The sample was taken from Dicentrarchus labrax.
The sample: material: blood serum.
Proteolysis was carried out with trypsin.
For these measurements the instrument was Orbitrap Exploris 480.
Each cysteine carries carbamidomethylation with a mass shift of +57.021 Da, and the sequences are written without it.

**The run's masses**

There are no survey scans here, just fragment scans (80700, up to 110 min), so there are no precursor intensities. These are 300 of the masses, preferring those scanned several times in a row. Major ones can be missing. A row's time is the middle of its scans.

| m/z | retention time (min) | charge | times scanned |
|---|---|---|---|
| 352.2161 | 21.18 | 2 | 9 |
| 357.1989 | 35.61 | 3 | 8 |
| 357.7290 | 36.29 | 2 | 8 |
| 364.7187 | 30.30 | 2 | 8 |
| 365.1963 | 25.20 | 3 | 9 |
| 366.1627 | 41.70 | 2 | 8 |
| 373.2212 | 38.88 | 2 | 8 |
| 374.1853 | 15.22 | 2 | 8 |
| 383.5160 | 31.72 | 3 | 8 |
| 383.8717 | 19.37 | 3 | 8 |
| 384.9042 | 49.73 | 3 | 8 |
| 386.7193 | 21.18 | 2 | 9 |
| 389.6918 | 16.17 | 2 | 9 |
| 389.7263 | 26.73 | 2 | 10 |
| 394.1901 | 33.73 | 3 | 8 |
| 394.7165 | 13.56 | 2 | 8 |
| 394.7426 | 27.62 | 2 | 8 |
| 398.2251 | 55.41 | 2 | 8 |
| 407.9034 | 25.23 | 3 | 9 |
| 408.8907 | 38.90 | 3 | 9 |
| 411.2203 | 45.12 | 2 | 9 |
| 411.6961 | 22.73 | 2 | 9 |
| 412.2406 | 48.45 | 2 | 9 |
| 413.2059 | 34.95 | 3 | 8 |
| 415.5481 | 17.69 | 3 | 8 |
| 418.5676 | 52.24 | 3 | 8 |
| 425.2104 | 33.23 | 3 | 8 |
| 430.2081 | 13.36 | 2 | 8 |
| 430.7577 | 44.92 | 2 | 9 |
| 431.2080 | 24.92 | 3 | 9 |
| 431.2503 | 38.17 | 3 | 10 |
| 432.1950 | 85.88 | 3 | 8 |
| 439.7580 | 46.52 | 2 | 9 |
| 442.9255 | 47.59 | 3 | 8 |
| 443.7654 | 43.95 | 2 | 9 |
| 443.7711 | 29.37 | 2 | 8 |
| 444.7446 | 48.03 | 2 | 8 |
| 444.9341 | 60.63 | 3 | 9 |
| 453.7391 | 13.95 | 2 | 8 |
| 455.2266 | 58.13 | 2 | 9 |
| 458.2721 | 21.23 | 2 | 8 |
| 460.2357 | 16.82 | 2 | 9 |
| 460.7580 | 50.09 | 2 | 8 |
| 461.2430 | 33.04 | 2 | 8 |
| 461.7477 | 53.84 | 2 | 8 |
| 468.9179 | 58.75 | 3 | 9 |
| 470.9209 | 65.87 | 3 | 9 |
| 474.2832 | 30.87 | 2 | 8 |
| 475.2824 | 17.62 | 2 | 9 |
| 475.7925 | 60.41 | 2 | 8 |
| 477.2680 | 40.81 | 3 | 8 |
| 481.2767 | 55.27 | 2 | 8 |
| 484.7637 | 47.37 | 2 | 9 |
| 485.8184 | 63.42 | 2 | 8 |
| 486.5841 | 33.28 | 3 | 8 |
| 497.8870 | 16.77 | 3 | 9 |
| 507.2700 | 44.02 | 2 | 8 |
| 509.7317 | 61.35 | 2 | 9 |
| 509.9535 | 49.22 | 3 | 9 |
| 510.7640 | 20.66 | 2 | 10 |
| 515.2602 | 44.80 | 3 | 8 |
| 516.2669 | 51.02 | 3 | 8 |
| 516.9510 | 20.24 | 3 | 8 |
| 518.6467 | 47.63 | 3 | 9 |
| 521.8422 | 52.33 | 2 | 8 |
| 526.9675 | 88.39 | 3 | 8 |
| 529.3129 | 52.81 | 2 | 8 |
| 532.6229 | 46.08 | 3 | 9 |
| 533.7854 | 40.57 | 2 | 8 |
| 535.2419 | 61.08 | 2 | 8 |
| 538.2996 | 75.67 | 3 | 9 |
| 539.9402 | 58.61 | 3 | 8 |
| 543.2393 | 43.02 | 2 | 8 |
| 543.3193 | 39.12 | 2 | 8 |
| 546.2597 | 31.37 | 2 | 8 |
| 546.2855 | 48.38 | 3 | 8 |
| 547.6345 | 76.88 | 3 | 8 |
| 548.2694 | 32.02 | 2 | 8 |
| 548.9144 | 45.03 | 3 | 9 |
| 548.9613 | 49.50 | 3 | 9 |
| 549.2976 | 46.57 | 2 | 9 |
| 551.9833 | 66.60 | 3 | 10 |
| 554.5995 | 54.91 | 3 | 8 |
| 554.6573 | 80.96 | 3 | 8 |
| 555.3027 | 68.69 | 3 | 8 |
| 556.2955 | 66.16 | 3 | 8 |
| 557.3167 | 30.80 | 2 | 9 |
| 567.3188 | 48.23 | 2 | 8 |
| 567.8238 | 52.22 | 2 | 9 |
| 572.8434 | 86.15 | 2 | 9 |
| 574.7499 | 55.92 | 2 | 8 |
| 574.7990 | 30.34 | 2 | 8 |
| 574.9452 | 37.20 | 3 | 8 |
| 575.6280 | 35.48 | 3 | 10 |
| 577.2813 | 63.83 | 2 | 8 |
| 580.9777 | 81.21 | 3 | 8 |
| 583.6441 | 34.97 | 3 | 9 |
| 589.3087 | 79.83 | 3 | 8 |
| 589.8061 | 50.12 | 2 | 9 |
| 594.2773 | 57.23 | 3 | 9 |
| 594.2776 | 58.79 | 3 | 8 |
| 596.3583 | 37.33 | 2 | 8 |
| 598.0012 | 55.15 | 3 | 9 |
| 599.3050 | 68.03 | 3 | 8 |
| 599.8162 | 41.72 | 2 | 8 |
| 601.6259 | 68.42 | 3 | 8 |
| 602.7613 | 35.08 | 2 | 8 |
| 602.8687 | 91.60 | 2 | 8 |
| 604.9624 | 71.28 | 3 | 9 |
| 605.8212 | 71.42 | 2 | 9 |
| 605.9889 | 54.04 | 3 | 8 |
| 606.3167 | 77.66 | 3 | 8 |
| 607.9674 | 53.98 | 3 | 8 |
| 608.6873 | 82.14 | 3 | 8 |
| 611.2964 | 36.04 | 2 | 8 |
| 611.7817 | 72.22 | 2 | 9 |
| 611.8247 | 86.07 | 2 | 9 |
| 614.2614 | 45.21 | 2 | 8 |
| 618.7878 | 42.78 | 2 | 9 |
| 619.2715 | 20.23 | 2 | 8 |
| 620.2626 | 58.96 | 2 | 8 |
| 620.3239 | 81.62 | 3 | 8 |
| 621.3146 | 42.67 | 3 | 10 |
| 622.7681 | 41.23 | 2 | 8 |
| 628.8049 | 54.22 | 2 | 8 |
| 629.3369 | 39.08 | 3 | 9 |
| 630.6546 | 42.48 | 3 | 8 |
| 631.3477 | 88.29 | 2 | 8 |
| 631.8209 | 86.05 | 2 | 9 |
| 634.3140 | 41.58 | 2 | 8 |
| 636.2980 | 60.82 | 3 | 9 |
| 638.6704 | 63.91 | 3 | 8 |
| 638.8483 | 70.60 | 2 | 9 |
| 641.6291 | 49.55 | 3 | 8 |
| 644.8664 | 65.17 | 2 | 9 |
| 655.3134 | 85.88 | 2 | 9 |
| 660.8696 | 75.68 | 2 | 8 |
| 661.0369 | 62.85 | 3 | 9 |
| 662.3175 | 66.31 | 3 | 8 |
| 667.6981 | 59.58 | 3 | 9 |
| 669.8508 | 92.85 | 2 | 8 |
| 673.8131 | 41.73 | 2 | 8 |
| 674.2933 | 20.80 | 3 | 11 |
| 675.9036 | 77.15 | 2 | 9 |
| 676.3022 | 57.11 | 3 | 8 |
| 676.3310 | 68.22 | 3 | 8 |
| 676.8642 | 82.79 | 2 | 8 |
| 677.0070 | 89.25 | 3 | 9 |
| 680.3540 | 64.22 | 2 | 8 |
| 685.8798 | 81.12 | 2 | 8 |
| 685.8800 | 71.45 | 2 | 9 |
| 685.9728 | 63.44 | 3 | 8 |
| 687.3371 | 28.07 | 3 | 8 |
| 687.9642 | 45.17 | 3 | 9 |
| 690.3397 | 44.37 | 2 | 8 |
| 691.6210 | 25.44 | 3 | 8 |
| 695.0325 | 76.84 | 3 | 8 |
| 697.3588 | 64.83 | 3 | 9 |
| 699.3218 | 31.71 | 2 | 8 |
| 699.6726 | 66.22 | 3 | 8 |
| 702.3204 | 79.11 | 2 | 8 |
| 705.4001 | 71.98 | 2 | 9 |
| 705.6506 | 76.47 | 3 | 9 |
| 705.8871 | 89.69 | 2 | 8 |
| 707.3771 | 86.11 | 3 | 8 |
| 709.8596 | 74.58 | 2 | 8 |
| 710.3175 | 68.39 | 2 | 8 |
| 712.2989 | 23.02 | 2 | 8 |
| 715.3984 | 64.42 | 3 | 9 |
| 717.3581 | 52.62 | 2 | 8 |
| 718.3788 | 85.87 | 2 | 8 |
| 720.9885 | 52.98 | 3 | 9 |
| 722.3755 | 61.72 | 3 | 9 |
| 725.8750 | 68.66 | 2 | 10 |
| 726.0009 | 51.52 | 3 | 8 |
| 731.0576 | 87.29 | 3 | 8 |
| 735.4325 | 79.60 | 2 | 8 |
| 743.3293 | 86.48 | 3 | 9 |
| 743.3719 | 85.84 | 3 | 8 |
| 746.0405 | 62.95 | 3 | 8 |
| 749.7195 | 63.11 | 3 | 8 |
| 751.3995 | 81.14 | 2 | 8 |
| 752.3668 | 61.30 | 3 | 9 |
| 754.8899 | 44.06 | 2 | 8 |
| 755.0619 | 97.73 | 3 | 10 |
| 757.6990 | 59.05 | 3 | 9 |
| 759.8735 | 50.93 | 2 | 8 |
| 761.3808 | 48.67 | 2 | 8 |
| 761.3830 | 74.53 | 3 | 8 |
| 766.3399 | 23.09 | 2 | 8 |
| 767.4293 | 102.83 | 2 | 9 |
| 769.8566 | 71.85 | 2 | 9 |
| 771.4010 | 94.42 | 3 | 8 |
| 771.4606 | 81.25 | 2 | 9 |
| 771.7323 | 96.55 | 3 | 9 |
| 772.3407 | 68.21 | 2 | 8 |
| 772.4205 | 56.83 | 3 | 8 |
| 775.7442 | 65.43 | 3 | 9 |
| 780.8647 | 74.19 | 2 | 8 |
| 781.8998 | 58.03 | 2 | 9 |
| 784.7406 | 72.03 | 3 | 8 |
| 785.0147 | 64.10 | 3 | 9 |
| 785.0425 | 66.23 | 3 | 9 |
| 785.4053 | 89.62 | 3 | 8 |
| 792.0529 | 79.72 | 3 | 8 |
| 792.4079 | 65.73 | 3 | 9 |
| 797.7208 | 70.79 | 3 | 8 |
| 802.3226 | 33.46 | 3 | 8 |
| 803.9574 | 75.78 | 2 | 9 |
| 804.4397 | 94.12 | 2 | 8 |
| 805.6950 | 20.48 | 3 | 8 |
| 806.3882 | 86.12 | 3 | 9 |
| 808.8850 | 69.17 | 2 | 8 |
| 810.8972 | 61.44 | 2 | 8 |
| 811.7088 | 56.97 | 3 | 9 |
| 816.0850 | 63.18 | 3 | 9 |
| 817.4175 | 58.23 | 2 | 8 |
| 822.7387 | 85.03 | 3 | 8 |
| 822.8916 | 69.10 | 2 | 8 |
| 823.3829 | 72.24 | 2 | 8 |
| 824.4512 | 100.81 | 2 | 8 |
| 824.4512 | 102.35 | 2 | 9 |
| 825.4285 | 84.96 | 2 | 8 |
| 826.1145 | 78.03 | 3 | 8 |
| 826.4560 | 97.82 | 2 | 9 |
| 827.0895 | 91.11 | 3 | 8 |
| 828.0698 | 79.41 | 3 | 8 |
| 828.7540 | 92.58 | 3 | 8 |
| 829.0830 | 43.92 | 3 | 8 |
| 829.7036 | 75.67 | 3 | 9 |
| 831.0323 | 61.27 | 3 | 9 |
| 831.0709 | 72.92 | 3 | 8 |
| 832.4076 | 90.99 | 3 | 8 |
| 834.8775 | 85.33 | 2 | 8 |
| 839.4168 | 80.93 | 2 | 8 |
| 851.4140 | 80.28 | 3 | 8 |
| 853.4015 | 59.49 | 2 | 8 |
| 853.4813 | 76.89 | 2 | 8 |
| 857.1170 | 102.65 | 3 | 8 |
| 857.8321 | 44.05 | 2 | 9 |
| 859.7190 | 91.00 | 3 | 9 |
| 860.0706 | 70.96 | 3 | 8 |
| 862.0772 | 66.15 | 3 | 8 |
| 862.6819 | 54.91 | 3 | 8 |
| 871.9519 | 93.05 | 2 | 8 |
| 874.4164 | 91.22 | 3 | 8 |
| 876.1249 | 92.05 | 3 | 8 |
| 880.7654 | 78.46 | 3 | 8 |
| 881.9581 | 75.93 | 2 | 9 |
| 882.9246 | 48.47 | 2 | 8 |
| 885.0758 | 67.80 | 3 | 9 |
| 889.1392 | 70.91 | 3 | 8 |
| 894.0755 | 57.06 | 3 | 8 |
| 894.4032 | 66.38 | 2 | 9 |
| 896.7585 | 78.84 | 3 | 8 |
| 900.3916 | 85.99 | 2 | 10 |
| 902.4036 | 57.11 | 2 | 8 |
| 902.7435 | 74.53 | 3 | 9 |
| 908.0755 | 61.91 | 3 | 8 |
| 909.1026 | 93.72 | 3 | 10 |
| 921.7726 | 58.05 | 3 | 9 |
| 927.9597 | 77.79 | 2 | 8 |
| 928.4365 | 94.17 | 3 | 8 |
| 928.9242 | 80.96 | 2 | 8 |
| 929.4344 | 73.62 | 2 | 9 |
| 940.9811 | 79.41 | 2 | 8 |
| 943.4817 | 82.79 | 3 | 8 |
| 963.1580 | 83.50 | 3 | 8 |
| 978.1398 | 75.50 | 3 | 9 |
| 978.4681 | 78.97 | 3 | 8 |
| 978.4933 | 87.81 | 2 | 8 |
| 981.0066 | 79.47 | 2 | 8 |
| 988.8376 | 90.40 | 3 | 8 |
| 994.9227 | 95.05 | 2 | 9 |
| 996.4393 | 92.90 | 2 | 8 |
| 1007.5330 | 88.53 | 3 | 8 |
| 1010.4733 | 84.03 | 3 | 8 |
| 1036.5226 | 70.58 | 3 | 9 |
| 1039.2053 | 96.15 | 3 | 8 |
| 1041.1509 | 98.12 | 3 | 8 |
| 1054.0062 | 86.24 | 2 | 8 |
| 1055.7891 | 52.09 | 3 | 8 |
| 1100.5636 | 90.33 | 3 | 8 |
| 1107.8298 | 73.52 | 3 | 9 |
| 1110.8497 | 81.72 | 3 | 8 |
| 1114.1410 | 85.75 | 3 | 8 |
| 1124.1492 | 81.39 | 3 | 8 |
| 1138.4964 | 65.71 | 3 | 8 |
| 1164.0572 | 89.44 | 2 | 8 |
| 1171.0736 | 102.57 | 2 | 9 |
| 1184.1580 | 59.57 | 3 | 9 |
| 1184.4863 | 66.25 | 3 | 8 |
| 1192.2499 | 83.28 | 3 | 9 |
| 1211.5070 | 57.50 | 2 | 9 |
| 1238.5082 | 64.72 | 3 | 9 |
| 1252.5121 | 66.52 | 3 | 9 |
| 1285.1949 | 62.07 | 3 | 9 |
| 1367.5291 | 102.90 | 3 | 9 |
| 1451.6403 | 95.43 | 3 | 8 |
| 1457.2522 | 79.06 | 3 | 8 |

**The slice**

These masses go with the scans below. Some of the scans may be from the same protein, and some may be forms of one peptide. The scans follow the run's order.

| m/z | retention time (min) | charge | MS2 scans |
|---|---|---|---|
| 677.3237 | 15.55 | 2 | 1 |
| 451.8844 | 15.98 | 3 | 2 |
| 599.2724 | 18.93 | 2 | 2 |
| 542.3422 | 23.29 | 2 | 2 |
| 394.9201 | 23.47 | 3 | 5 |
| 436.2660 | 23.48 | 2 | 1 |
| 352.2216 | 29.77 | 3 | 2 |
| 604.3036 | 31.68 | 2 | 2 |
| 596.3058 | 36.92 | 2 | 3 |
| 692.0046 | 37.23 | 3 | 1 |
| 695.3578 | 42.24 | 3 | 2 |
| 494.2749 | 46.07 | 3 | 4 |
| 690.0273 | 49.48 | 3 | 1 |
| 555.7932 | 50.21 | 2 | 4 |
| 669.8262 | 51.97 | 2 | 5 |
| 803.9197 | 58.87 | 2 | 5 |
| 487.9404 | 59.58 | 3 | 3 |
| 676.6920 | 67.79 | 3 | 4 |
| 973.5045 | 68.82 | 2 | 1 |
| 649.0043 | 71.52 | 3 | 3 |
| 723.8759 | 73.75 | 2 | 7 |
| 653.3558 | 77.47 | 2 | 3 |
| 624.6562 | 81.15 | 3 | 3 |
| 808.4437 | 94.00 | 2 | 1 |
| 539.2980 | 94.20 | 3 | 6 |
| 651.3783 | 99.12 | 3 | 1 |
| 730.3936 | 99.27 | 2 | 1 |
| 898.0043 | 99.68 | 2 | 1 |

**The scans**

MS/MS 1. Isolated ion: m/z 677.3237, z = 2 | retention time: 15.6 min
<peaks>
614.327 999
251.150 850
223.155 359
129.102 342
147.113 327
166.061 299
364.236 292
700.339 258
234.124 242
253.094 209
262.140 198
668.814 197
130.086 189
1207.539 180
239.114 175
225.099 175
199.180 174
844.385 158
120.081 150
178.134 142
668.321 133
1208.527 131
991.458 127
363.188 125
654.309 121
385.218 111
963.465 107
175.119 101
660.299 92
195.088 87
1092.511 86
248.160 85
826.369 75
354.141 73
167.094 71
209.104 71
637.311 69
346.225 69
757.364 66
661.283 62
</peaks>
Top hit: RAQQTDGSFTDK (99%)
Protein: Complement component 5 (A0A8P4K0Z8)
Annotation:
* 120.08 = imm(F)
* 129.10 = y1-H2O
* 130.09 = y1-NH3
* 147.11 = y1
* 262.14 = y2
* 363.19 = y3
* 654.31 = y6
* 668.32 = parent-H2O^2+
* 668.81 = parent-NH3^2+
* 700.34 = b6
* 757.36 = b7
* 844.39 = b8
* 963.47 = a9
* 991.46 = b9
* 1092.51 = b10
* 1207.54 = b11

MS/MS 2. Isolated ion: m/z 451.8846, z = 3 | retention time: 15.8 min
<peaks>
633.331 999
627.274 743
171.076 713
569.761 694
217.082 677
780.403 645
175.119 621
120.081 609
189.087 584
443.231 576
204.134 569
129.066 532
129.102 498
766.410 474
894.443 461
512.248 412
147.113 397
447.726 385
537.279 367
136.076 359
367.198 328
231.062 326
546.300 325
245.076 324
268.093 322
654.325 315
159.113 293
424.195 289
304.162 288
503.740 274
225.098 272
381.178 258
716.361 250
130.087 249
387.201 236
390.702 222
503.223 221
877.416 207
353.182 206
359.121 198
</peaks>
Top hit: no reliable match

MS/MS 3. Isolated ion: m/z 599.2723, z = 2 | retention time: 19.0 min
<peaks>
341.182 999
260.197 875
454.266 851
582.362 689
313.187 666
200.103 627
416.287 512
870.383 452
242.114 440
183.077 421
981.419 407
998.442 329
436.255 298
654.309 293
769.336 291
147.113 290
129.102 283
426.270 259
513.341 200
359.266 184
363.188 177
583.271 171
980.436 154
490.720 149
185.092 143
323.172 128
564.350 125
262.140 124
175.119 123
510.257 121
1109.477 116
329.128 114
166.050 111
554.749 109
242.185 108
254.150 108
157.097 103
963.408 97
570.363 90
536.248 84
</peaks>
Compared with scan 1, the neutral mass is about 156.10 Da lighter. Shared peaks include that scan's y1, y2, y3 and y6.
Top hit: AQQTDGSFTDK (99%)
Protein: Complement component 5 (A0A8P4K0Z8)
Annotation:
* 129.10 = y1-H2O
* 147.11 = y1
* 183.08 = b2-NH3
* 200.10 = b2
* 262.14 = y2
* 363.19 = y3
* 490.72 = y9-H2O^2+
* 510.26 = y4
* 554.75 = y10-H2O^2+
* 654.31 = y6
* 769.34 = y7
* 870.38 = y8
* 980.44 = y9-H2O
* 981.42 = y9-NH3
* 998.44 = y9
* 1109.48 = y10-NH3

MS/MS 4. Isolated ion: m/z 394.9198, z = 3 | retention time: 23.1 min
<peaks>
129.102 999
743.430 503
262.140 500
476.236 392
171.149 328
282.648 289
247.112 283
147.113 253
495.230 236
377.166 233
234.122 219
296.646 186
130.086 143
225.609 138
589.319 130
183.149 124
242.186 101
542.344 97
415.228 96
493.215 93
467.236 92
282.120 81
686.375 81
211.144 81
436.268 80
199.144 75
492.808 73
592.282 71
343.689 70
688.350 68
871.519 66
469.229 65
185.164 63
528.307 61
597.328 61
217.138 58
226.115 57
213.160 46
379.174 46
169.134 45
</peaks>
Top hit: VVLKPEELKK (99%)
Protein: Complement component 5 (A0A8P4K0Z8)
Annotation:
* 129.10 = y1-H2O
* 130.09 = y1-NH3
* 147.11 = y1
* 171.15 = a2
* 199.14 = b2
* 436.27 = y7^2+
* 469.23 = int PEEL
* 492.81 = y8^2+
* 542.34 = y9^2+
* 597.33 = int PEELK
* 743.43 = y6
* 871.52 = y7

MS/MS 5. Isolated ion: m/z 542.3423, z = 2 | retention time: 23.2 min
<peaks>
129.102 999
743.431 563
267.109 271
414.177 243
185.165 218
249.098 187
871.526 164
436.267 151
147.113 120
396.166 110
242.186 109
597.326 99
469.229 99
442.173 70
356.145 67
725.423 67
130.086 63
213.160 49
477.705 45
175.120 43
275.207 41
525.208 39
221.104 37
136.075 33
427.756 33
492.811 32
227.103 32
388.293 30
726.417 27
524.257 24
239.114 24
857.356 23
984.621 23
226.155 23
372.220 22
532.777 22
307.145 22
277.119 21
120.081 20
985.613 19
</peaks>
Relative to scan 4, this peptide measures about 99.07 Da lighter. The peaks in common include that scan's y1, y6, y7, y7^2+ and y8^2+.
Top hit: VLKPEELKK (99%)
Protein: Complement component 5 (A0A8P4K0Z8)
Annotation:
* 129.10 = y1-H2O
* 130.09 = y1-NH3
* 147.11 = y1
* 185.17 = a2
* 213.16 = b2
* 275.21 = y2
* 356.15 = int PEE
* 372.22 = y6^2+
* 388.29 = y3
* 427.76 = y7-NH3^2+
* 436.27 = y7^2+
* 469.23 = int PEEL
* 492.81 = y8^2+
* 597.33 = int PEELK
* 725.42 = y6-H2O
* 743.43 = y6
* 871.53 = y7
* 984.62 = y8

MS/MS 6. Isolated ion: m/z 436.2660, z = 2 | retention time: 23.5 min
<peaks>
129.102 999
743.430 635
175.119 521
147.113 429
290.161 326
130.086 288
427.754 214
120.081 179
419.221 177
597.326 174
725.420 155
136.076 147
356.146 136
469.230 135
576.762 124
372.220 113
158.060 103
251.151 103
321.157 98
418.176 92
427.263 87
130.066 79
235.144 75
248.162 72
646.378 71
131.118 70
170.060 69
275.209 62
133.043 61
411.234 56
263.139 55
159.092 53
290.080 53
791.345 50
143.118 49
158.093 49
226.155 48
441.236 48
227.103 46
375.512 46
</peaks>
Relative to scan 5, this peptide measures about 212.15 Da lighter. Shared peaks include that scan's y1, y2, y6 and y6^2+.
Top hit: KPEELKK (85%) / something else (15%)
Protein: Complement component 5 (A0A8P4K0Z8)
Annotation:
* 129.10 = y1-H2O
* 130.09 = y1-NH3
* 147.11 = y1
* 226.16 = b2
* 227.10 = int PE
* 275.21 = y2
* 290.16 = b5-H2O^2+
* 356.15 = int PEE
* 372.22 = y6^2+
* 427.26 = parent-H2O^2+
* 427.75 = parent-NH3^2+
* 469.23 = int PEEL
* 597.33 = b5
* 646.38 = y5
* 725.42 = b6
* 743.43 = y6

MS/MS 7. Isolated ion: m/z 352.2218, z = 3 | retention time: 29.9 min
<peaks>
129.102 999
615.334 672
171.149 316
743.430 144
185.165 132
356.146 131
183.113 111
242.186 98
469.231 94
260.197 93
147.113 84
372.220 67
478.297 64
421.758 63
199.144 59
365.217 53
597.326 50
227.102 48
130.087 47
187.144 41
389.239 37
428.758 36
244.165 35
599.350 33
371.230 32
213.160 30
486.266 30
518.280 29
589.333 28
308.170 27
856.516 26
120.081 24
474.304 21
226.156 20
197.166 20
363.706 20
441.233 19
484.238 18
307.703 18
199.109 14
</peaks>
Relative to scan 4, this peptide measures about 128.09 Da lighter. Shared peaks include scan 4's b2 and y1. Moved by the same mass, divided by the ion's charge: scan 4's y6 to 615.33 (y5 here), y7 to 743.43 (y6 here), y7^2+ to 372.22 (y6^2+ here), y8^2+ to 428.76 (y7^2+ here), y9^2+ to 478.30 (y8^2+ here).
Top hit: VVLKPEELK (99%)
Protein: Complement component 5 (A0A8P4K0Z8)
Annotation:
* 129.10 = y1-H2O
* 130.09 = y1-NH3
* 147.11 = y1
* 171.15 = a2
* 185.17 = int VL-CO
* 199.11 = int PE-CO
* 199.14 = b2
* 213.16 = int VL
* 226.16 = int KP
* 227.10 = int PE
* 242.19 = y2-H2O
* 260.20 = y2
* 308.17 = y5^2+
* 356.15 = int PEE
* 363.71 = y6-NH3^2+
* 371.23 = y3-H2O
* 372.22 = y6^2+
* 389.24 = y3
* 428.76 = y7^2+
* 469.23 = int PEEL
* 478.30 = y8^2+
* 484.24 = int KPEE
* 518.28 = y4
* 597.33 = y5-H2O
* 615.33 = y5
* 743.43 = y6
* 856.52 = y7

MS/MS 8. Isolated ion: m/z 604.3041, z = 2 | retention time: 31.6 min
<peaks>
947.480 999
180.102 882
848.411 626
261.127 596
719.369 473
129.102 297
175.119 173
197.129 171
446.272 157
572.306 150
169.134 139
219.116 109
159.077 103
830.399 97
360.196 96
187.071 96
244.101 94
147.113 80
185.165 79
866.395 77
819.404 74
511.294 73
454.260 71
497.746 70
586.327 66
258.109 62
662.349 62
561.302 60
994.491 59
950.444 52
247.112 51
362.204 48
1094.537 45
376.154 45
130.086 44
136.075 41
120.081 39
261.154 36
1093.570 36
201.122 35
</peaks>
Top hit: LM[Oxidation]VEGTDATVR (99%)
Protein: Complement component 5 (A0A8P4K0Z8)
Annotation:
* 159.08 = int GT
* 175.12 = y1
* 187.07 = int EG
* 197.13 = b2-CH4SO
* 201.12 = int TV
* 219.12 = int M[Oxidation]V-CO
* 247.11 = int M[Oxidation]V
* 261.13 = b2
* 360.20 = b3
* 376.15 = int M[Oxidation]VE
* 446.27 = y4
* 561.30 = y5
* 572.31 = parent-CH4SO^2+
* 662.35 = y6
* 719.37 = y7
* 830.40 = y8-H2O
* 848.41 = y8
* 947.48 = y9

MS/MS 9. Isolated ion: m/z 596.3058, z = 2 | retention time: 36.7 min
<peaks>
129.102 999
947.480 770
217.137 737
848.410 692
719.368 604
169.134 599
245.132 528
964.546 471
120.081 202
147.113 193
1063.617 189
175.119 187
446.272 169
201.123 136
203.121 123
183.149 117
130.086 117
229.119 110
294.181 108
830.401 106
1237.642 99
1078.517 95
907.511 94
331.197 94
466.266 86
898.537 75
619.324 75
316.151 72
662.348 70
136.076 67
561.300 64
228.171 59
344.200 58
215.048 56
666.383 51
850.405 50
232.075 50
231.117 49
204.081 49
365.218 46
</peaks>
Compared with scan 8, this peptide measures about 16.00 Da lighter. The peaks in common include scan 8's y1, y4, y5, y6, y7, y8 and y9. Shifted by that mass: that scan's b2 to 245.13, b3 to 344.20.
Top hit: LMVEGTDATVR (99%)
Protein: Complement component 5 (A0A8P4K0Z8)
Annotation:
* 175.12 = y1
* 201.12 = int TV
* 203.12 = int MV-CO
* 217.14 = a2
* 229.12 = int VE
* 231.12 = int MV
* 245.13 = b2
* 344.20 = b3
* 446.27 = y4
* 561.30 = y5
* 662.35 = y6
* 719.37 = y7
* 830.40 = y8-H2O
* 848.41 = y8
* 947.48 = y9
* 1078.52 = y10
Another precursor seems to contribute: KVGGALTVTAFK/2 at m/z 596.36, with y1 147.11, b2 228.17, y2 294.18, y3 365.22, y4 466.27, y6 666.38, b10 898.54, y10 964.55, y11 1063.62

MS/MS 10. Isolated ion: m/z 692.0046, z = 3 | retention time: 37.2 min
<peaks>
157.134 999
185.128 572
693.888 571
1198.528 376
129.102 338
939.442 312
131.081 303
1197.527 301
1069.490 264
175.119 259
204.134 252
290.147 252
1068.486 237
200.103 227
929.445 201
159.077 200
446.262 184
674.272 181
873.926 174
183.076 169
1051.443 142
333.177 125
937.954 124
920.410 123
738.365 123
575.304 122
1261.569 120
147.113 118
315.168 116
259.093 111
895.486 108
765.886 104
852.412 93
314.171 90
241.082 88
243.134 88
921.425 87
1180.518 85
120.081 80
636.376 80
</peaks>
Top hit: AQQTDGSFTDKSFFRPNK (90%)
Protein: Complement component 5 (A0A8P4K0Z8)
Annotation:
* 120.08 = imm(F)
* 129.10 = y1-H2O
* 131.08 = y2^2+
* 147.11 = y1
* 183.08 = b2-NH3
* 200.10 = b2
* 765.89 = y13^2+
* 873.93 = y15^2+
* 895.49 = y7
* 929.45 = y16-NH3^2+
* 937.95 = y16^2+
Another precursor seems to contribute: ALEESNYELEGK/2 at m/z 691.33, with b2 185.13, y2 204.13, b3 314.17, y3 333.18, y4 446.26, y5 575.30, y6 738.37, y7 852.41, y8 939.44, y9 1068.49, y10 1197.53

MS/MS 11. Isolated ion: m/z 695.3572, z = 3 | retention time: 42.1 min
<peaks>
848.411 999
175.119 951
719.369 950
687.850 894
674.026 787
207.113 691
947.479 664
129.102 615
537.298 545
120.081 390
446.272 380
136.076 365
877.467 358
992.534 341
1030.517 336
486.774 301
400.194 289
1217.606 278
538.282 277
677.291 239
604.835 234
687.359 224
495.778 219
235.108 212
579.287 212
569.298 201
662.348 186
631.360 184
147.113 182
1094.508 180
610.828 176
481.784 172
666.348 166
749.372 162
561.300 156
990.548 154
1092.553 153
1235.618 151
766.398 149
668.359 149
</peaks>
Against scan 8, the neutral mass is about 876.46 Da heavier. Recurring here: that scan's y1, y4, y5, y6, y7, y8 and y9.
Top hit: SFFRPNKLM[Oxidation]VEGTDATVR (99%)
Protein: Complement component 5 (A0A8P4K0Z8)
Annotation:
* 120.08 = imm(F)
* 175.12 = y1
* 207.11 = a2
* 235.11 = b2
* 446.27 = y4
* 486.77 = b8-H2O^2+
* 495.78 = b8^2+
* 538.28 = b4
* 561.30 = y5
* 569.30 = b9^2+
* 662.35 = y6
* 666.35 = y17^3+
* 674.03 = parent-CH4SO^3+
* 719.37 = y7
* 749.37 = b6
* 848.41 = y8
* 877.47 = b7
* 947.48 = y9
* 990.55 = b8
* 1030.52 = y10-CH4SO
* 1094.51 = y10

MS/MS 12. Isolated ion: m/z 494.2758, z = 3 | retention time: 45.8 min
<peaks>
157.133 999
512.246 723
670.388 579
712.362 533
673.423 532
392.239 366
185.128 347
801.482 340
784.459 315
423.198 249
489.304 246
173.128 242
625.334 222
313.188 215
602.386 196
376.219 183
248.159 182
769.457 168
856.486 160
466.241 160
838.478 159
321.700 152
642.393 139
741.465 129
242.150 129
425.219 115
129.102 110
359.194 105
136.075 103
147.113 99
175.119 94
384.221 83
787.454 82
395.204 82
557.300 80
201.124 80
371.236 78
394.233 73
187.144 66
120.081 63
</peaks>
Top hit: TIREGLVSISSYR (99%)
Protein: Complement component 5 (A0A8P4K0Z8)
Annotation:
* 136.08 = imm(Y)
* 175.12 = y1
* 187.14 = a2
* 371.24 = b3
* 425.22 = y3
* 512.25 = y4
* 557.30 = b5
* 625.33 = y5
* 642.39 = a6
* 670.39 = b6
* 712.36 = y6
* 741.47 = a7
* 769.46 = b7
* 838.48 = b8-H2O
* 856.49 = b8
Another precursor seems to contribute: ALQALLQTK/2 at m/z 493.31, with y1 147.11, b2 185.13, y2 248.16, b3 313.19, y3 376.22, b4 384.22, y4 489.30, y5 602.39, y6 673.42, y7 801.48

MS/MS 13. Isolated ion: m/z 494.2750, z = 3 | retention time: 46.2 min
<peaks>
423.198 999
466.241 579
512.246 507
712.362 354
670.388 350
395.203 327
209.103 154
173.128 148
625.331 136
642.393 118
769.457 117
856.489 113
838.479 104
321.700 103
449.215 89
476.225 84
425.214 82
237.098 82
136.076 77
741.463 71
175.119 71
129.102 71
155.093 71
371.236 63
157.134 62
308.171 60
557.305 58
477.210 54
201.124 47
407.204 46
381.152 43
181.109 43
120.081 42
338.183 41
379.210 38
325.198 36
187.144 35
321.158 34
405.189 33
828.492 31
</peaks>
The same precursor as scan 12 and at about the same time. The peaks in common include that scan's b6, b7, b8, y1, y3, y4, y5 and y6.
Top hit: TIREGLVSISSYR (99%)
Protein: Complement component 5 (A0A8P4K0Z8)
Annotation:
* 136.08 = imm(Y)
* 175.12 = y1
* 187.14 = a2
* 321.16 = y2-NH3
* 338.18 = y2
* 371.24 = b3
* 407.20 = y3-H2O
* 425.21 = y3
* 512.25 = y4
* 557.31 = b5
* 625.33 = y5
* 642.39 = a6
* 670.39 = b6
* 712.36 = y6
* 741.46 = a7
* 769.46 = b7
* 828.49 = a8
* 838.48 = b8-H2O
* 856.49 = b8

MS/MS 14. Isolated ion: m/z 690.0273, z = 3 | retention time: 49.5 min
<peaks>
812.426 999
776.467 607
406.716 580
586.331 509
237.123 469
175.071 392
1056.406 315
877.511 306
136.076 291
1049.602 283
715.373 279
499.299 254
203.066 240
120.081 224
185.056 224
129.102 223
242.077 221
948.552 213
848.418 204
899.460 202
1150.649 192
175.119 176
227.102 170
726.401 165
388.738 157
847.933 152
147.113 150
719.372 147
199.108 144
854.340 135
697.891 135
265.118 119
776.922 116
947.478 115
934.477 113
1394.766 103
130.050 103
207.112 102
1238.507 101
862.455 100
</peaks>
Compared with scan 11, this peptide measures about 15.99 Da lighter. Shared peaks include that scan's y1, y7, y8 and y9.
Top hit: SFFRPNKLMVEGTDATVR (60%) / something else (40%)
Protein: Complement component 5 (A0A8P4K0Z8), if the peptide is right
Annotation:
* 120.08 = imm(F)
* 175.12 = y1
* 207.11 = a2
* 719.37 = y7
* 848.42 = y8
* 947.48 = y9

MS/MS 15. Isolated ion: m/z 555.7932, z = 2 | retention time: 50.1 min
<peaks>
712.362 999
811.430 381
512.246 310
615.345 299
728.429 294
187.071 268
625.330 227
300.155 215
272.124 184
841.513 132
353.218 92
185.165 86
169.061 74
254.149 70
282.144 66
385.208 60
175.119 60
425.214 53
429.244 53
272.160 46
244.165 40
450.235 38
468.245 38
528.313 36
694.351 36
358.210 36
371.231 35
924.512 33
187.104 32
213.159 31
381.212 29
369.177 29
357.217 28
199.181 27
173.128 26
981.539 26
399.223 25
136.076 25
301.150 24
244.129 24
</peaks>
Compared with scan 13, the neutral mass is about 370.23 Da lighter. Shared peaks include scan 13's y1, y3, y4, y5 and y6. Moved by the same mass: that scan's b5 to 187.07 (b2 here), b6 to 300.16 (b3 here), b7 to 399.22 (b4 here).
Top hit: EGLVSISSYR (99%)
Protein: Complement component 5 (A0A8P4K0Z8)
Annotation:
* 136.08 = imm(Y)
* 169.06 = b2-H2O
* 175.12 = y1
* 185.17 = int LV-CO
* 187.07 = b2
* 213.16 = int LV
* 272.16 = a3
* 282.14 = b3-H2O
* 300.16 = b3
* 371.23 = a4
* 381.21 = b4-H2O
* 399.22 = b4
* 425.21 = y3
* 468.25 = b5-H2O
* 512.25 = y4
* 625.33 = y5
* 694.35 = y6-H2O
* 712.36 = y6
* 811.43 = y7
* 924.51 = y8
* 981.54 = y9

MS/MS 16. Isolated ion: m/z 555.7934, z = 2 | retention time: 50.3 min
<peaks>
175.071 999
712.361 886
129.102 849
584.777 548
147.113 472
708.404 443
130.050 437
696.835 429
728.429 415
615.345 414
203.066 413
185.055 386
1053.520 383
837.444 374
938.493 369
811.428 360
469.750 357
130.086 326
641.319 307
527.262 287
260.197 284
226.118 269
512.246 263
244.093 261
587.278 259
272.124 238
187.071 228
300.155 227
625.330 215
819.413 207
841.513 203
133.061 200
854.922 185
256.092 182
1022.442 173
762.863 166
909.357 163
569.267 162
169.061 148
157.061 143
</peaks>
Same precursor as scan 15 and at about the same time. Recurring here: scan 15's b2, b3, y4, y5, y6 and y7.
Top hit: EGLVSISSYR (99%)
Protein: Complement component 5 (A0A8P4K0Z8)
Annotation:
* 169.06 = b2-H2O
* 187.07 = b2
* 300.16 = b3
* 512.25 = y4
* 625.33 = y5
* 712.36 = y6
* 811.43 = y7

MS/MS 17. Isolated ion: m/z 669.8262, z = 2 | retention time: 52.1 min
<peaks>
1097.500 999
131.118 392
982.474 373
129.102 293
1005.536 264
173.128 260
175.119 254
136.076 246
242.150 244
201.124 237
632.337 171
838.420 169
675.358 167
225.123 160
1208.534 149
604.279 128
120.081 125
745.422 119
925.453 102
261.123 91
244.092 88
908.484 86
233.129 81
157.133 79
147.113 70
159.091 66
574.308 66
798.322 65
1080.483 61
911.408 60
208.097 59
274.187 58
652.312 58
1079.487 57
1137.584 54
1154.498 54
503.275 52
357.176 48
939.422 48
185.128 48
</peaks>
Top hit: LQDGSYTNWVR (99%)
Protein: Complement component 5 (A0A8P4K0Z8)
Annotation:
* 136.08 = imm(Y)
* 159.09 = imm(W)
* 175.12 = y1
* 225.12 = b2-NH3
* 242.15 = b2
* 244.09 = int QD
* 274.19 = y2
* 357.18 = b3
* 574.31 = y4
* 604.28 = y10-H2O^2+
* 675.36 = y5
* 838.42 = y6
* 925.45 = y7
* 982.47 = y8
* 1079.49 = y9-H2O
* 1080.48 = y9-NH3
* 1097.50 = y9
* 1208.53 = y10-NH3
Another precursor seems to contribute: TVMPYISTTPAR/2 at m/z 668.85, with b2 201.12, y6 632.34, y7 745.42, y8 908.48, y9 1005.54

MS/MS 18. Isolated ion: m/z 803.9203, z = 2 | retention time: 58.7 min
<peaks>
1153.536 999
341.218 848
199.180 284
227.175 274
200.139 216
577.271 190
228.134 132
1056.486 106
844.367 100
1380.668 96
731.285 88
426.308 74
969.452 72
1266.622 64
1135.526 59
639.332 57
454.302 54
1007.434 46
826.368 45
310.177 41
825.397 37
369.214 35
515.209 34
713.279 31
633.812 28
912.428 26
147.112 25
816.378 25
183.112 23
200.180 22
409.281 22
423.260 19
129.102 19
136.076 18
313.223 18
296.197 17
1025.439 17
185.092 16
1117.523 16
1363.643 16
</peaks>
Top hit: LINLPSGSGESEIYK (99%)
Protein: Complement component 5 (A0A8P4K0Z8)
Annotation:
* 129.10 = y1-H2O
* 136.08 = imm(Y)
* 147.11 = y1
* 185.09 = int PS
* 199.18 = a2
* 200.14 = int IN-CO
* 227.18 = b2
* 228.13 = int IN
* 310.18 = y2
* 313.22 = a3
* 341.22 = b3
* 423.26 = y3
* 426.31 = a4
* 454.30 = b4
* 515.21 = int PSGSGE
* 577.27 = y11^2+
* 633.81 = y12^2+
* 639.33 = y5
* 825.40 = y7
* 912.43 = y8
* 969.45 = y9
* 1056.49 = y10
* 1135.53 = y11-H2O
* 1153.54 = y11
* 1266.62 = y12
* 1363.64 = y13-NH3
* 1380.67 = y13

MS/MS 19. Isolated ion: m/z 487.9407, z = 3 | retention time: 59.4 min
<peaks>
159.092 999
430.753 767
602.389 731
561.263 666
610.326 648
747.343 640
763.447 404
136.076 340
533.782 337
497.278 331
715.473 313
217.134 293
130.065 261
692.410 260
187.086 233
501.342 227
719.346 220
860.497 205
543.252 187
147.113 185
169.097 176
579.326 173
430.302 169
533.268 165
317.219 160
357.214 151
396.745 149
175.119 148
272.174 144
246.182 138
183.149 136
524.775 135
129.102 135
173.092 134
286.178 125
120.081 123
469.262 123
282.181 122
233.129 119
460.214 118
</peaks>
Top hit: RESSTWLTALAVK (99%)
Protein: Complement component 5 (A0A8P4K0Z8)
Annotation:
* 129.10 = y1-H2O
* 147.11 = y1
* 159.09 = imm(W)
* 173.09 = int TA
* 246.18 = y2
* 286.18 = int LTA
* 317.22 = y3
* 357.21 = int TALA
* 430.30 = y4
* 460.21 = b4
* 501.34 = y5
* 533.27 = a5
* 543.25 = b5-H2O
* 561.26 = b5
* 602.39 = y6
* 715.47 = y7
* 719.35 = a6
* 747.34 = b6
Another precursor seems to contribute: LPALQYLR/2 at m/z 487.29, with y1 175.12, b3 282.18, y4 579.33, y5 692.41, y6 763.45, y7 860.50

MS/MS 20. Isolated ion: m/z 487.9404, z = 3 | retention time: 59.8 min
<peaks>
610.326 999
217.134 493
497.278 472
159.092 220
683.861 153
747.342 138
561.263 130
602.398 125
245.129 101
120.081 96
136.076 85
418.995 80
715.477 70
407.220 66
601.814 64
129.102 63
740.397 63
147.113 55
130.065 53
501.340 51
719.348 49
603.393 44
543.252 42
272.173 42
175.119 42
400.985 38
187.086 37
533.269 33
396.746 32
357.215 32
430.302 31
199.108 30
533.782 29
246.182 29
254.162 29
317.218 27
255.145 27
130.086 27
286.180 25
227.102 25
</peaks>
Same precursor as scan 19 and at about the same time. Shared peaks include scan 19's b5, b6, y1, y2, y3, y4, y5 and y7.
Top hit: RESSTWLTALAVK (99%)
Protein: Complement component 5 (A0A8P4K0Z8)
Annotation:
* 129.10 = y1-H2O
* 130.09 = y1-NH3
* 147.11 = y1
* 159.09 = imm(W)
* 246.18 = y2
* 317.22 = y3
* 357.22 = int TALA
* 430.30 = y4
* 501.34 = y5
* 533.27 = a5
* 543.25 = b5-H2O
* 561.26 = b5
* 715.48 = y7
* 719.35 = a6
* 747.34 = b6

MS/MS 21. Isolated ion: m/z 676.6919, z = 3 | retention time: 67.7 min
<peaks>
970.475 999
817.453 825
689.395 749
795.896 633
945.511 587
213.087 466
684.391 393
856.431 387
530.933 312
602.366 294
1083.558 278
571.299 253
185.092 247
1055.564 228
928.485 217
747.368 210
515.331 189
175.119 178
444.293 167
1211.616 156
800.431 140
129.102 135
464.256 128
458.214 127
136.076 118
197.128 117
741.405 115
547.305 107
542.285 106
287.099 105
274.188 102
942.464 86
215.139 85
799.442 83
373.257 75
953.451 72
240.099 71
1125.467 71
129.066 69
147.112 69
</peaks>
Top hit: RWDLLGDNIQQSSAAVVR (99%)
Protein: Complement component 5 (A0A8P4K0Z8)
Annotation:
* 175.12 = y1
* 274.19 = y2
* 287.10 = int GDN
* 373.26 = y3
* 444.29 = y4
* 458.21 = b3
* 464.26 = y9-H2O^2+
* 515.33 = y5
* 542.29 = b9^2+
* 571.30 = b4
* 602.37 = y6
* 689.40 = y7
* 741.41 = b6
* 799.44 = y8-H2O
* 800.43 = y8-NH3
* 817.45 = y8
* 856.43 = b7
* 928.49 = y9-NH3
* 945.51 = y9
* 953.45 = b8-NH3
* 970.48 = b8
* 1055.56 = a9
* 1083.56 = b9
* 1211.62 = b10

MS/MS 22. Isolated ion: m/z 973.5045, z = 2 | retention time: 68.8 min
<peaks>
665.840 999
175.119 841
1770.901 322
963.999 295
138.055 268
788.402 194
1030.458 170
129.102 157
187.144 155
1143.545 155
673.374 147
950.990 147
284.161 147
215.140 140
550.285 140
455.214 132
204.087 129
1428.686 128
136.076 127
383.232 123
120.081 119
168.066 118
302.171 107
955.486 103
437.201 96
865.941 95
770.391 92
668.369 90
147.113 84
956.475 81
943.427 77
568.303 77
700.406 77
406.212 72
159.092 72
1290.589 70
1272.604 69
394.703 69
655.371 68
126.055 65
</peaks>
Top hit: TLSVVDAVISGDDRNLDR picked at isotope +1 (90%)
Protein: Complement component 5 (A0A8P4K0Z8)
Annotation:
* 175.12 = y1
* 187.14 = a2
* 215.14 = b2
* 284.16 = b3-H2O
* 302.17 = b3
* 383.23 = b4-H2O
* 665.84 = y12^2+
* 668.37 = b7-H2O
* 673.37 = y5
* 770.39 = y6-H2O
* 788.40 = y6
* 865.94 = y16^2+
* 943.43 = y8-NH3
* 964.00 = parent-H2O^2+
* 1030.46 = y9-NH3
* 1143.55 = y10-NH3
* 1428.69 = y13-NH3
* 1770.90 = b17

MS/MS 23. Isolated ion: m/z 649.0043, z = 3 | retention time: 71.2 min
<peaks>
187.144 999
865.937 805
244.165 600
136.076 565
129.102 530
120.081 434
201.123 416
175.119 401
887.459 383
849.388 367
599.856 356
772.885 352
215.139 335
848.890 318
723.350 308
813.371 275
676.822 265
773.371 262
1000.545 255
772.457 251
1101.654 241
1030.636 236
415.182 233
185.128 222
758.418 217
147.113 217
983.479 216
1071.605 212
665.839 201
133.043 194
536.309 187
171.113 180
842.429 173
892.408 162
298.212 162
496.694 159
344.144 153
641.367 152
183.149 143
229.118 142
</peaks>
Top hit: TLSVVDAVISGDDRNLDR (90%)
Protein: Complement component 5 (A0A8P4K0Z8)
Annotation:
* 175.12 = y1
* 187.14 = a2
* 215.14 = b2
* 665.84 = y12^2+
* 723.35 = y13^2+
* 772.89 = y14^2+
* 865.94 = y16^2+

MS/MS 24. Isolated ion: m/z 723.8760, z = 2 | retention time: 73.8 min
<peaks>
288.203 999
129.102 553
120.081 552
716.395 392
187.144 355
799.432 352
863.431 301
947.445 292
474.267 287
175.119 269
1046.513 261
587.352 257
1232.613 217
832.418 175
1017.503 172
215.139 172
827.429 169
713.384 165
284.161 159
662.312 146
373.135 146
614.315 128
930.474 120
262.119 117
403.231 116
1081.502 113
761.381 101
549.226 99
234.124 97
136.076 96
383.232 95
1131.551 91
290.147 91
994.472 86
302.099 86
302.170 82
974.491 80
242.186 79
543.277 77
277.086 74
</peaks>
Top hit: TLSVVDAVISGDDR (99%)
Protein: Complement component 5 (A0A8P4K0Z8)
Annotation:
* 175.12 = y1
* 187.14 = a2
* 215.14 = b2
* 284.16 = b3-H2O
* 290.15 = y2
* 302.17 = b3
* 383.23 = b4-H2O
* 549.23 = y5
* 662.31 = y6
* 761.38 = y7
* 832.42 = y8
* 947.45 = y9
* 1046.51 = y10
* 1232.61 = y12
Another precursor seems to contribute: LKDADAVNFNSMM[Oxidation]EIADLR/3 at m/z 723.68, with b2 242.19, y2 288.20, y3 403.23, y4 474.27, b5 543.28, y5 587.35, b6 614.32, b7 713.38, y6 716.40, b8 827.43, y7 863.43, b9 974.49, y8 994.47, y9 1081.50

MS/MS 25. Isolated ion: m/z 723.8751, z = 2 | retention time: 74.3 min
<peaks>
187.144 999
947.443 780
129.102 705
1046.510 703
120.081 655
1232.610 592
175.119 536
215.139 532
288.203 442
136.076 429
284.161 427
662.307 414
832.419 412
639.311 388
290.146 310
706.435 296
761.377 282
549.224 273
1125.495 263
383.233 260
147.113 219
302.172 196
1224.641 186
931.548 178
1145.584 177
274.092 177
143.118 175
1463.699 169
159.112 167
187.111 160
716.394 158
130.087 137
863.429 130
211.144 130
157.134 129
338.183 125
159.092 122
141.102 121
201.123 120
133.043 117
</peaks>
Same precursor as scan 24. Shared peaks include that scan's y2, y5, y6, y7, y8, y9, y10 and y12.
Top hit: TLSVVDAVISGDDR (99%)
Protein: Complement component 5 (A0A8P4K0Z8)
Annotation:
* 175.12 = y1
* 187.14 = a2
* 201.12 = int LS
* 215.14 = b2
* 284.16 = b3-H2O
* 290.15 = y2
* 302.17 = b3
* 383.23 = b4-H2O
* 549.22 = y5
* 662.31 = y6
* 761.38 = y7
* 832.42 = y8
* 947.44 = y9
* 1046.51 = y10
* 1145.58 = y11
* 1232.61 = y12

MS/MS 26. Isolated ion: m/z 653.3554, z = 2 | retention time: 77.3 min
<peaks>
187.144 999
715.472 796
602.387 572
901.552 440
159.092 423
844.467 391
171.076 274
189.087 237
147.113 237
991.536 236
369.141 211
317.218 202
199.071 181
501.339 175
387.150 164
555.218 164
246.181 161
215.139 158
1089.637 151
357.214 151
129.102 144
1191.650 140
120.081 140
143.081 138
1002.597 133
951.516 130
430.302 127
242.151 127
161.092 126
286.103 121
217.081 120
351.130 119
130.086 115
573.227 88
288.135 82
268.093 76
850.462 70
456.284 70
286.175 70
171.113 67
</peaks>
Against scan 20, this peptide measures about 156.10 Da lighter. Recurring here: that scan's y1, y2, y3, y4, y5 and y7.
Top hit: ESSTWLTALAVK (99%)
Protein: Complement component 5 (A0A8P4K0Z8)
Annotation:
* 129.10 = y1-H2O
* 130.09 = y1-NH3
* 147.11 = y1
* 159.09 = imm(W)
* 187.14 = int LT-CO
* 189.09 = a2
* 199.07 = b2-H2O
* 215.14 = int LT
* 217.08 = b2
* 246.18 = y2
* 286.10 = b3-H2O
* 286.18 = int LTA
* 288.14 = int TW
* 317.22 = y3
* 357.21 = int TALA
* 387.15 = b4-H2O
* 430.30 = y4
* 501.34 = y5
* 573.23 = b5-H2O
* 602.39 = y6
* 715.47 = y7
* 901.55 = y8
* 1002.60 = y9
* 1089.64 = y10
Another precursor seems to contribute: LGAITASVFEGLK/2 at m/z 653.37, with b2 171.11, b3 242.15, b5 456.28, y8 850.46, y9 951.52

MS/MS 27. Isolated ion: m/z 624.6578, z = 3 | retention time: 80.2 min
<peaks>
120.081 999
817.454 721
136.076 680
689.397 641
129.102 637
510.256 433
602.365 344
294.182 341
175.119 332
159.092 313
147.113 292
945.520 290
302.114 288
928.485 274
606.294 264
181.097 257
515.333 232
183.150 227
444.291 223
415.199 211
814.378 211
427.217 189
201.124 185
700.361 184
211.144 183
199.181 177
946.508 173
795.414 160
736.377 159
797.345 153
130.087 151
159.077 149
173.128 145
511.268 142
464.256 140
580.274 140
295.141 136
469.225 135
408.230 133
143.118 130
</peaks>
Compared with scan 21, this peptide measures about 156.10 Da lighter. The peaks in common include that scan's y1, y4, y5, y6, y7, y8 and y9. Moved by the same mass: that scan's b3 to 302.11 (b2 here), b4 to 415.20 (b3 here), b8 to 814.38 (b7 here).
Top hit: WDLLGDNIQQSSAAVVR (99%)
Protein: Complement component 5 (A0A8P4K0Z8)
Annotation:
* 159.09 = imm(W)
* 175.12 = y1
* 302.11 = b2
* 415.20 = b3
* 444.29 = y4
* 464.26 = y9-H2O^2+
* 515.33 = y5
* 602.37 = y6
* 689.40 = y7
* 797.35 = b7-NH3
* 814.38 = b7
* 817.45 = y8
* 928.49 = y9-NH3
* 945.52 = y9

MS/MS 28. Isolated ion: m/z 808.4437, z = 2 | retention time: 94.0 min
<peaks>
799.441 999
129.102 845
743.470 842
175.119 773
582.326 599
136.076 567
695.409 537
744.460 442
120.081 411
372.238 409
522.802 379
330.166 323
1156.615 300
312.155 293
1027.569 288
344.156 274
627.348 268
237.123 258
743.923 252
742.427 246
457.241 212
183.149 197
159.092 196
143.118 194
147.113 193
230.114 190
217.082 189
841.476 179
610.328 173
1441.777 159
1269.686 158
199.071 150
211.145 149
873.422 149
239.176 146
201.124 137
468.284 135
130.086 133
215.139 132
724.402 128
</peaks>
Top hit: ESLLESVDWLIRR (99%)
Protein: Complement component 5 (A0A8P4K0Z8)
Annotation:
* 159.09 = imm(W)
* 175.12 = y1
* 199.07 = b2-H2O
* 201.12 = int SL
* 217.08 = b2
* 312.16 = b3-H2O
* 330.17 = b3
* 522.80 = y8^2+
* 743.47 = y5
* 743.92 = y12^2+
* 799.44 = parent-H2O^2+
* 841.48 = y6-NH3
* 873.42 = b8
* 1027.57 = y8-NH3
* 1156.62 = y9-NH3
* 1269.69 = y10-NH3
* 1441.78 = b12

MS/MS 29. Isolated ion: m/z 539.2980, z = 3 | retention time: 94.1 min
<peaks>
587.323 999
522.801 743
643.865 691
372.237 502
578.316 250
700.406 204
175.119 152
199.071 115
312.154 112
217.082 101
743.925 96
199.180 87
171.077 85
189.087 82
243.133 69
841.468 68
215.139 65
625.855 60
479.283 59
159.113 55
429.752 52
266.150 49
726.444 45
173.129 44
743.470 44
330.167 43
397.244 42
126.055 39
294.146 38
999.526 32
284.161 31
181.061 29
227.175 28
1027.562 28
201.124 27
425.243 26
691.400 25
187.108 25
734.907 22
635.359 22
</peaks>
The same neutral mass as scan 28, in a different charge state and at about the same time. The peaks in common include scan 28's b2, b3, y1, y5, y8^2+ and y12^2+.
Top hit: ESLLESVDWLIRR (99%)
Protein: Complement component 5 (A0A8P4K0Z8)
Annotation:
* 159.11 = int SV-CO
* 173.13 = int SL-CO
* 175.12 = y1
* 187.11 = int SV
* 189.09 = a2
* 199.07 = b2-H2O
* 199.18 = int LL-CO
* 201.12 = int SL
* 215.14 = int LE-CO
* 217.08 = b2
* 227.18 = int LL
* 243.13 = int LE
* 312.15 = b3-H2O
* 330.17 = b3
* 372.24 = y5^2+
* 425.24 = b4-H2O
* 429.75 = y6^2+
* 479.28 = y7^2+
* 522.80 = y8^2+
* 578.32 = y9-H2O^2+
* 587.32 = y9^2+
* 635.36 = y10-NH3^2+
* 643.87 = y10^2+
* 691.40 = y11-H2O^2+
* 700.41 = y11^2+
* 726.44 = y5-NH3
* 743.47 = y5
* 743.93 = y12^2+
* 841.47 = y6-NH3
* 1027.56 = y8-NH3

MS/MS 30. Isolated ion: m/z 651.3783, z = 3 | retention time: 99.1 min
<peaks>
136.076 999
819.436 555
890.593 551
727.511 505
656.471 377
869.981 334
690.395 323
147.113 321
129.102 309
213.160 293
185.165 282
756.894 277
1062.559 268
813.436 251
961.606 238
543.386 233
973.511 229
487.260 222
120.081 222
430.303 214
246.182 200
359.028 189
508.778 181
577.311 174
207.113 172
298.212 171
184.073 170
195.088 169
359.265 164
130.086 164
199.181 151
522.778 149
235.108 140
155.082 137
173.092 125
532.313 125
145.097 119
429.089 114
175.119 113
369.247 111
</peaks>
Top hit: VLLLAEVYQFLETTRR picked at isotope +1 (65%) / something else (35%)
Protein: Complement component 5 (A0A8P4K0Z8), if the peptide is right
Annotation:
* 120.08 = imm(F)
* 136.08 = imm(Y)
* 175.12 = y1
* 185.17 = a2
* 213.16 = b2
* 298.21 = int LLA
* 756.89 = y12^2+
* 813.44 = y13^2+
* 869.98 = y14^2+

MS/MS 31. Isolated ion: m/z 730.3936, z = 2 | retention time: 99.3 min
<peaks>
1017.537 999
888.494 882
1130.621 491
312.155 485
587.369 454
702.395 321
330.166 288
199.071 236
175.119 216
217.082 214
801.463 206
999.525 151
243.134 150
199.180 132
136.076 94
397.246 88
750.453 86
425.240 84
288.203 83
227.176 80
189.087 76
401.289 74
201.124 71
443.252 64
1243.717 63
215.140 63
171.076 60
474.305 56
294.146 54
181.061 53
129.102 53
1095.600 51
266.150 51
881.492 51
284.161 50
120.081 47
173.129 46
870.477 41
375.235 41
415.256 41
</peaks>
Against scan 29, the neutral mass is about 156.10 Da lighter. The peaks in common include that scan's b2, b3 and y1. Shifted by that mass: scan 29's y5 to 587.37 (y4 here).
Top hit: ESLLESVDWLIR (99%)
Protein: Complement component 5 (A0A8P4K0Z8)
Annotation:
* 173.13 = int SL-CO
* 175.12 = y1
* 189.09 = a2
* 199.07 = b2-H2O
* 199.18 = int LL-CO
* 201.12 = int SL
* 215.14 = int LE-CO
* 217.08 = b2
* 227.18 = int LL
* 243.13 = int LE
* 288.20 = y2
* 312.16 = b3-H2O
* 330.17 = b3
* 401.29 = y3
* 415.26 = a4
* 425.24 = b4-H2O
* 443.25 = b4
* 587.37 = y4
* 702.40 = y5
* 801.46 = y6
* 870.48 = y7-H2O
* 888.49 = y7
* 999.53 = y8-H2O
* 1017.54 = y8
* 1130.62 = y9
* 1243.72 = y10

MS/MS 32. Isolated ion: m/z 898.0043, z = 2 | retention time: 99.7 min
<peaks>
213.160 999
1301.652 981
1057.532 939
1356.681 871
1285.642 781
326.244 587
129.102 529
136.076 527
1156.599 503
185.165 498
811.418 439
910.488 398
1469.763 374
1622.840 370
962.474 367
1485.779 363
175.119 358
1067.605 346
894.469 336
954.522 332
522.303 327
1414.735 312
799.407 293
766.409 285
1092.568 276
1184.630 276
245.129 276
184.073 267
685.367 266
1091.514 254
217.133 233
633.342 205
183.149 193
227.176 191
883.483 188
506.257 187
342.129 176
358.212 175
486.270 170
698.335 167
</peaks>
Top hit: VLLLAEVYQFLETTR (99%)
Protein: Complement component 5 (A0A8P4K0Z8)
Annotation:
* 136.08 = imm(Y)
* 175.12 = y1
* 185.17 = a2
* 213.16 = b2
* 227.18 = int LL
* 326.24 = b3
* 506.26 = y4
* 766.41 = y6
* 894.47 = y7
* 1057.53 = y8
* 1156.60 = y9
* 1285.64 = y10
* 1356.68 = y11
* 1469.76 = y12

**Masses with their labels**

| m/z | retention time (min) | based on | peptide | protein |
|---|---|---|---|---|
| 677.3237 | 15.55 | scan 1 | RAQQTDGSFTDK | Complement component 5 (A0A8P4K0Z8) |
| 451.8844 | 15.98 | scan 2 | not assigned | - |
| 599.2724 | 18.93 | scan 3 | AQQTDGSFTDK | Complement component 5 (A0A8P4K0Z8) |
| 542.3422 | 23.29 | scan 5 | VLKPEELKK | Complement component 5 (A0A8P4K0Z8) |
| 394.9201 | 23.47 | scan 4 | VVLKPEELKK | Complement component 5 (A0A8P4K0Z8) |
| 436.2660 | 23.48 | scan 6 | KPEELKK | Complement component 5 (A0A8P4K0Z8) |
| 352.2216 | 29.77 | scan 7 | VVLKPEELK | Complement component 5 (A0A8P4K0Z8) |
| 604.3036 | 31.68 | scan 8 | LM[Oxidation]VEGTDATVR | Complement component 5 (A0A8P4K0Z8) |
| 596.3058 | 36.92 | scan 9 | LMVEGTDATVR | Complement component 5 (A0A8P4K0Z8) |
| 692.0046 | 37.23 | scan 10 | AQQTDGSFTDKSFFRPNK | Complement component 5 (A0A8P4K0Z8) |
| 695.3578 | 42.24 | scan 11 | SFFRPNKLM[Oxidation]VEGTDATVR | Complement component 5 (A0A8P4K0Z8) |
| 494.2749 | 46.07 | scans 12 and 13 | TIREGLVSISSYR | Complement component 5 (A0A8P4K0Z8) |
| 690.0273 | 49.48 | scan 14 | SFFRPNKLMVEGTDATVR (uncertain) | Complement component 5 (A0A8P4K0Z8), if the peptide is right |
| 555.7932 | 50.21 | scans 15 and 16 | EGLVSISSYR | Complement component 5 (A0A8P4K0Z8) |
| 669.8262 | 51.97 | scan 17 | LQDGSYTNWVR | Complement component 5 (A0A8P4K0Z8) |
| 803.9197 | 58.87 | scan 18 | LINLPSGSGESEIYK | Complement component 5 (A0A8P4K0Z8) |
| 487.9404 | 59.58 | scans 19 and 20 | RESSTWLTALAVK | Complement component 5 (A0A8P4K0Z8) |
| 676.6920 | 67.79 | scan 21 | RWDLLGDNIQQSSAAVVR | Complement component 5 (A0A8P4K0Z8) |
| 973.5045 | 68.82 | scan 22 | TLSVVDAVISGDDRNLDR picked at isotope +1 | Complement component 5 (A0A8P4K0Z8) |
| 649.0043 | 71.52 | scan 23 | TLSVVDAVISGDDRNLDR | Complement component 5 (A0A8P4K0Z8) |
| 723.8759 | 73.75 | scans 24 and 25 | TLSVVDAVISGDDR | Complement component 5 (A0A8P4K0Z8) |
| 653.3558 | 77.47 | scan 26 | ESSTWLTALAVK | Complement component 5 (A0A8P4K0Z8) |
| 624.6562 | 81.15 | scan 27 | WDLLGDNIQQSSAAVVR | Complement component 5 (A0A8P4K0Z8) |
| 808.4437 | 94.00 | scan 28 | ESLLESVDWLIRR | Complement component 5 (A0A8P4K0Z8) |
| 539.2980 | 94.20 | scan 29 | ESLLESVDWLIRR | Complement component 5 (A0A8P4K0Z8) |
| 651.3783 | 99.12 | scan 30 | VLLLAEVYQFLETTRR picked at isotope +1 (uncertain) | Complement component 5 (A0A8P4K0Z8), if the peptide is right |
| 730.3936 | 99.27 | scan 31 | ESLLESVDWLIR | Complement component 5 (A0A8P4K0Z8) |
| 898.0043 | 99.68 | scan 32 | VLLLAEVYQFLETTR | Complement component 5 (A0A8P4K0Z8) |

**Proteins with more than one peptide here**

- Scans 1, 3, 4, 5, 6, 7, 8, 9, 10, 11, 12, 13, 15, 16, 17, 18, 19, 20, 21, 22, 23, 24, 25, 26, 27, 28, 29, 31 and 32: 22 peptides of Complement component 5 (A0A8P4K0Z8). These scans cover residues 1032-1144 and 1148-1189 of its 1730 residues. Scans 14 and 30 may belong here too.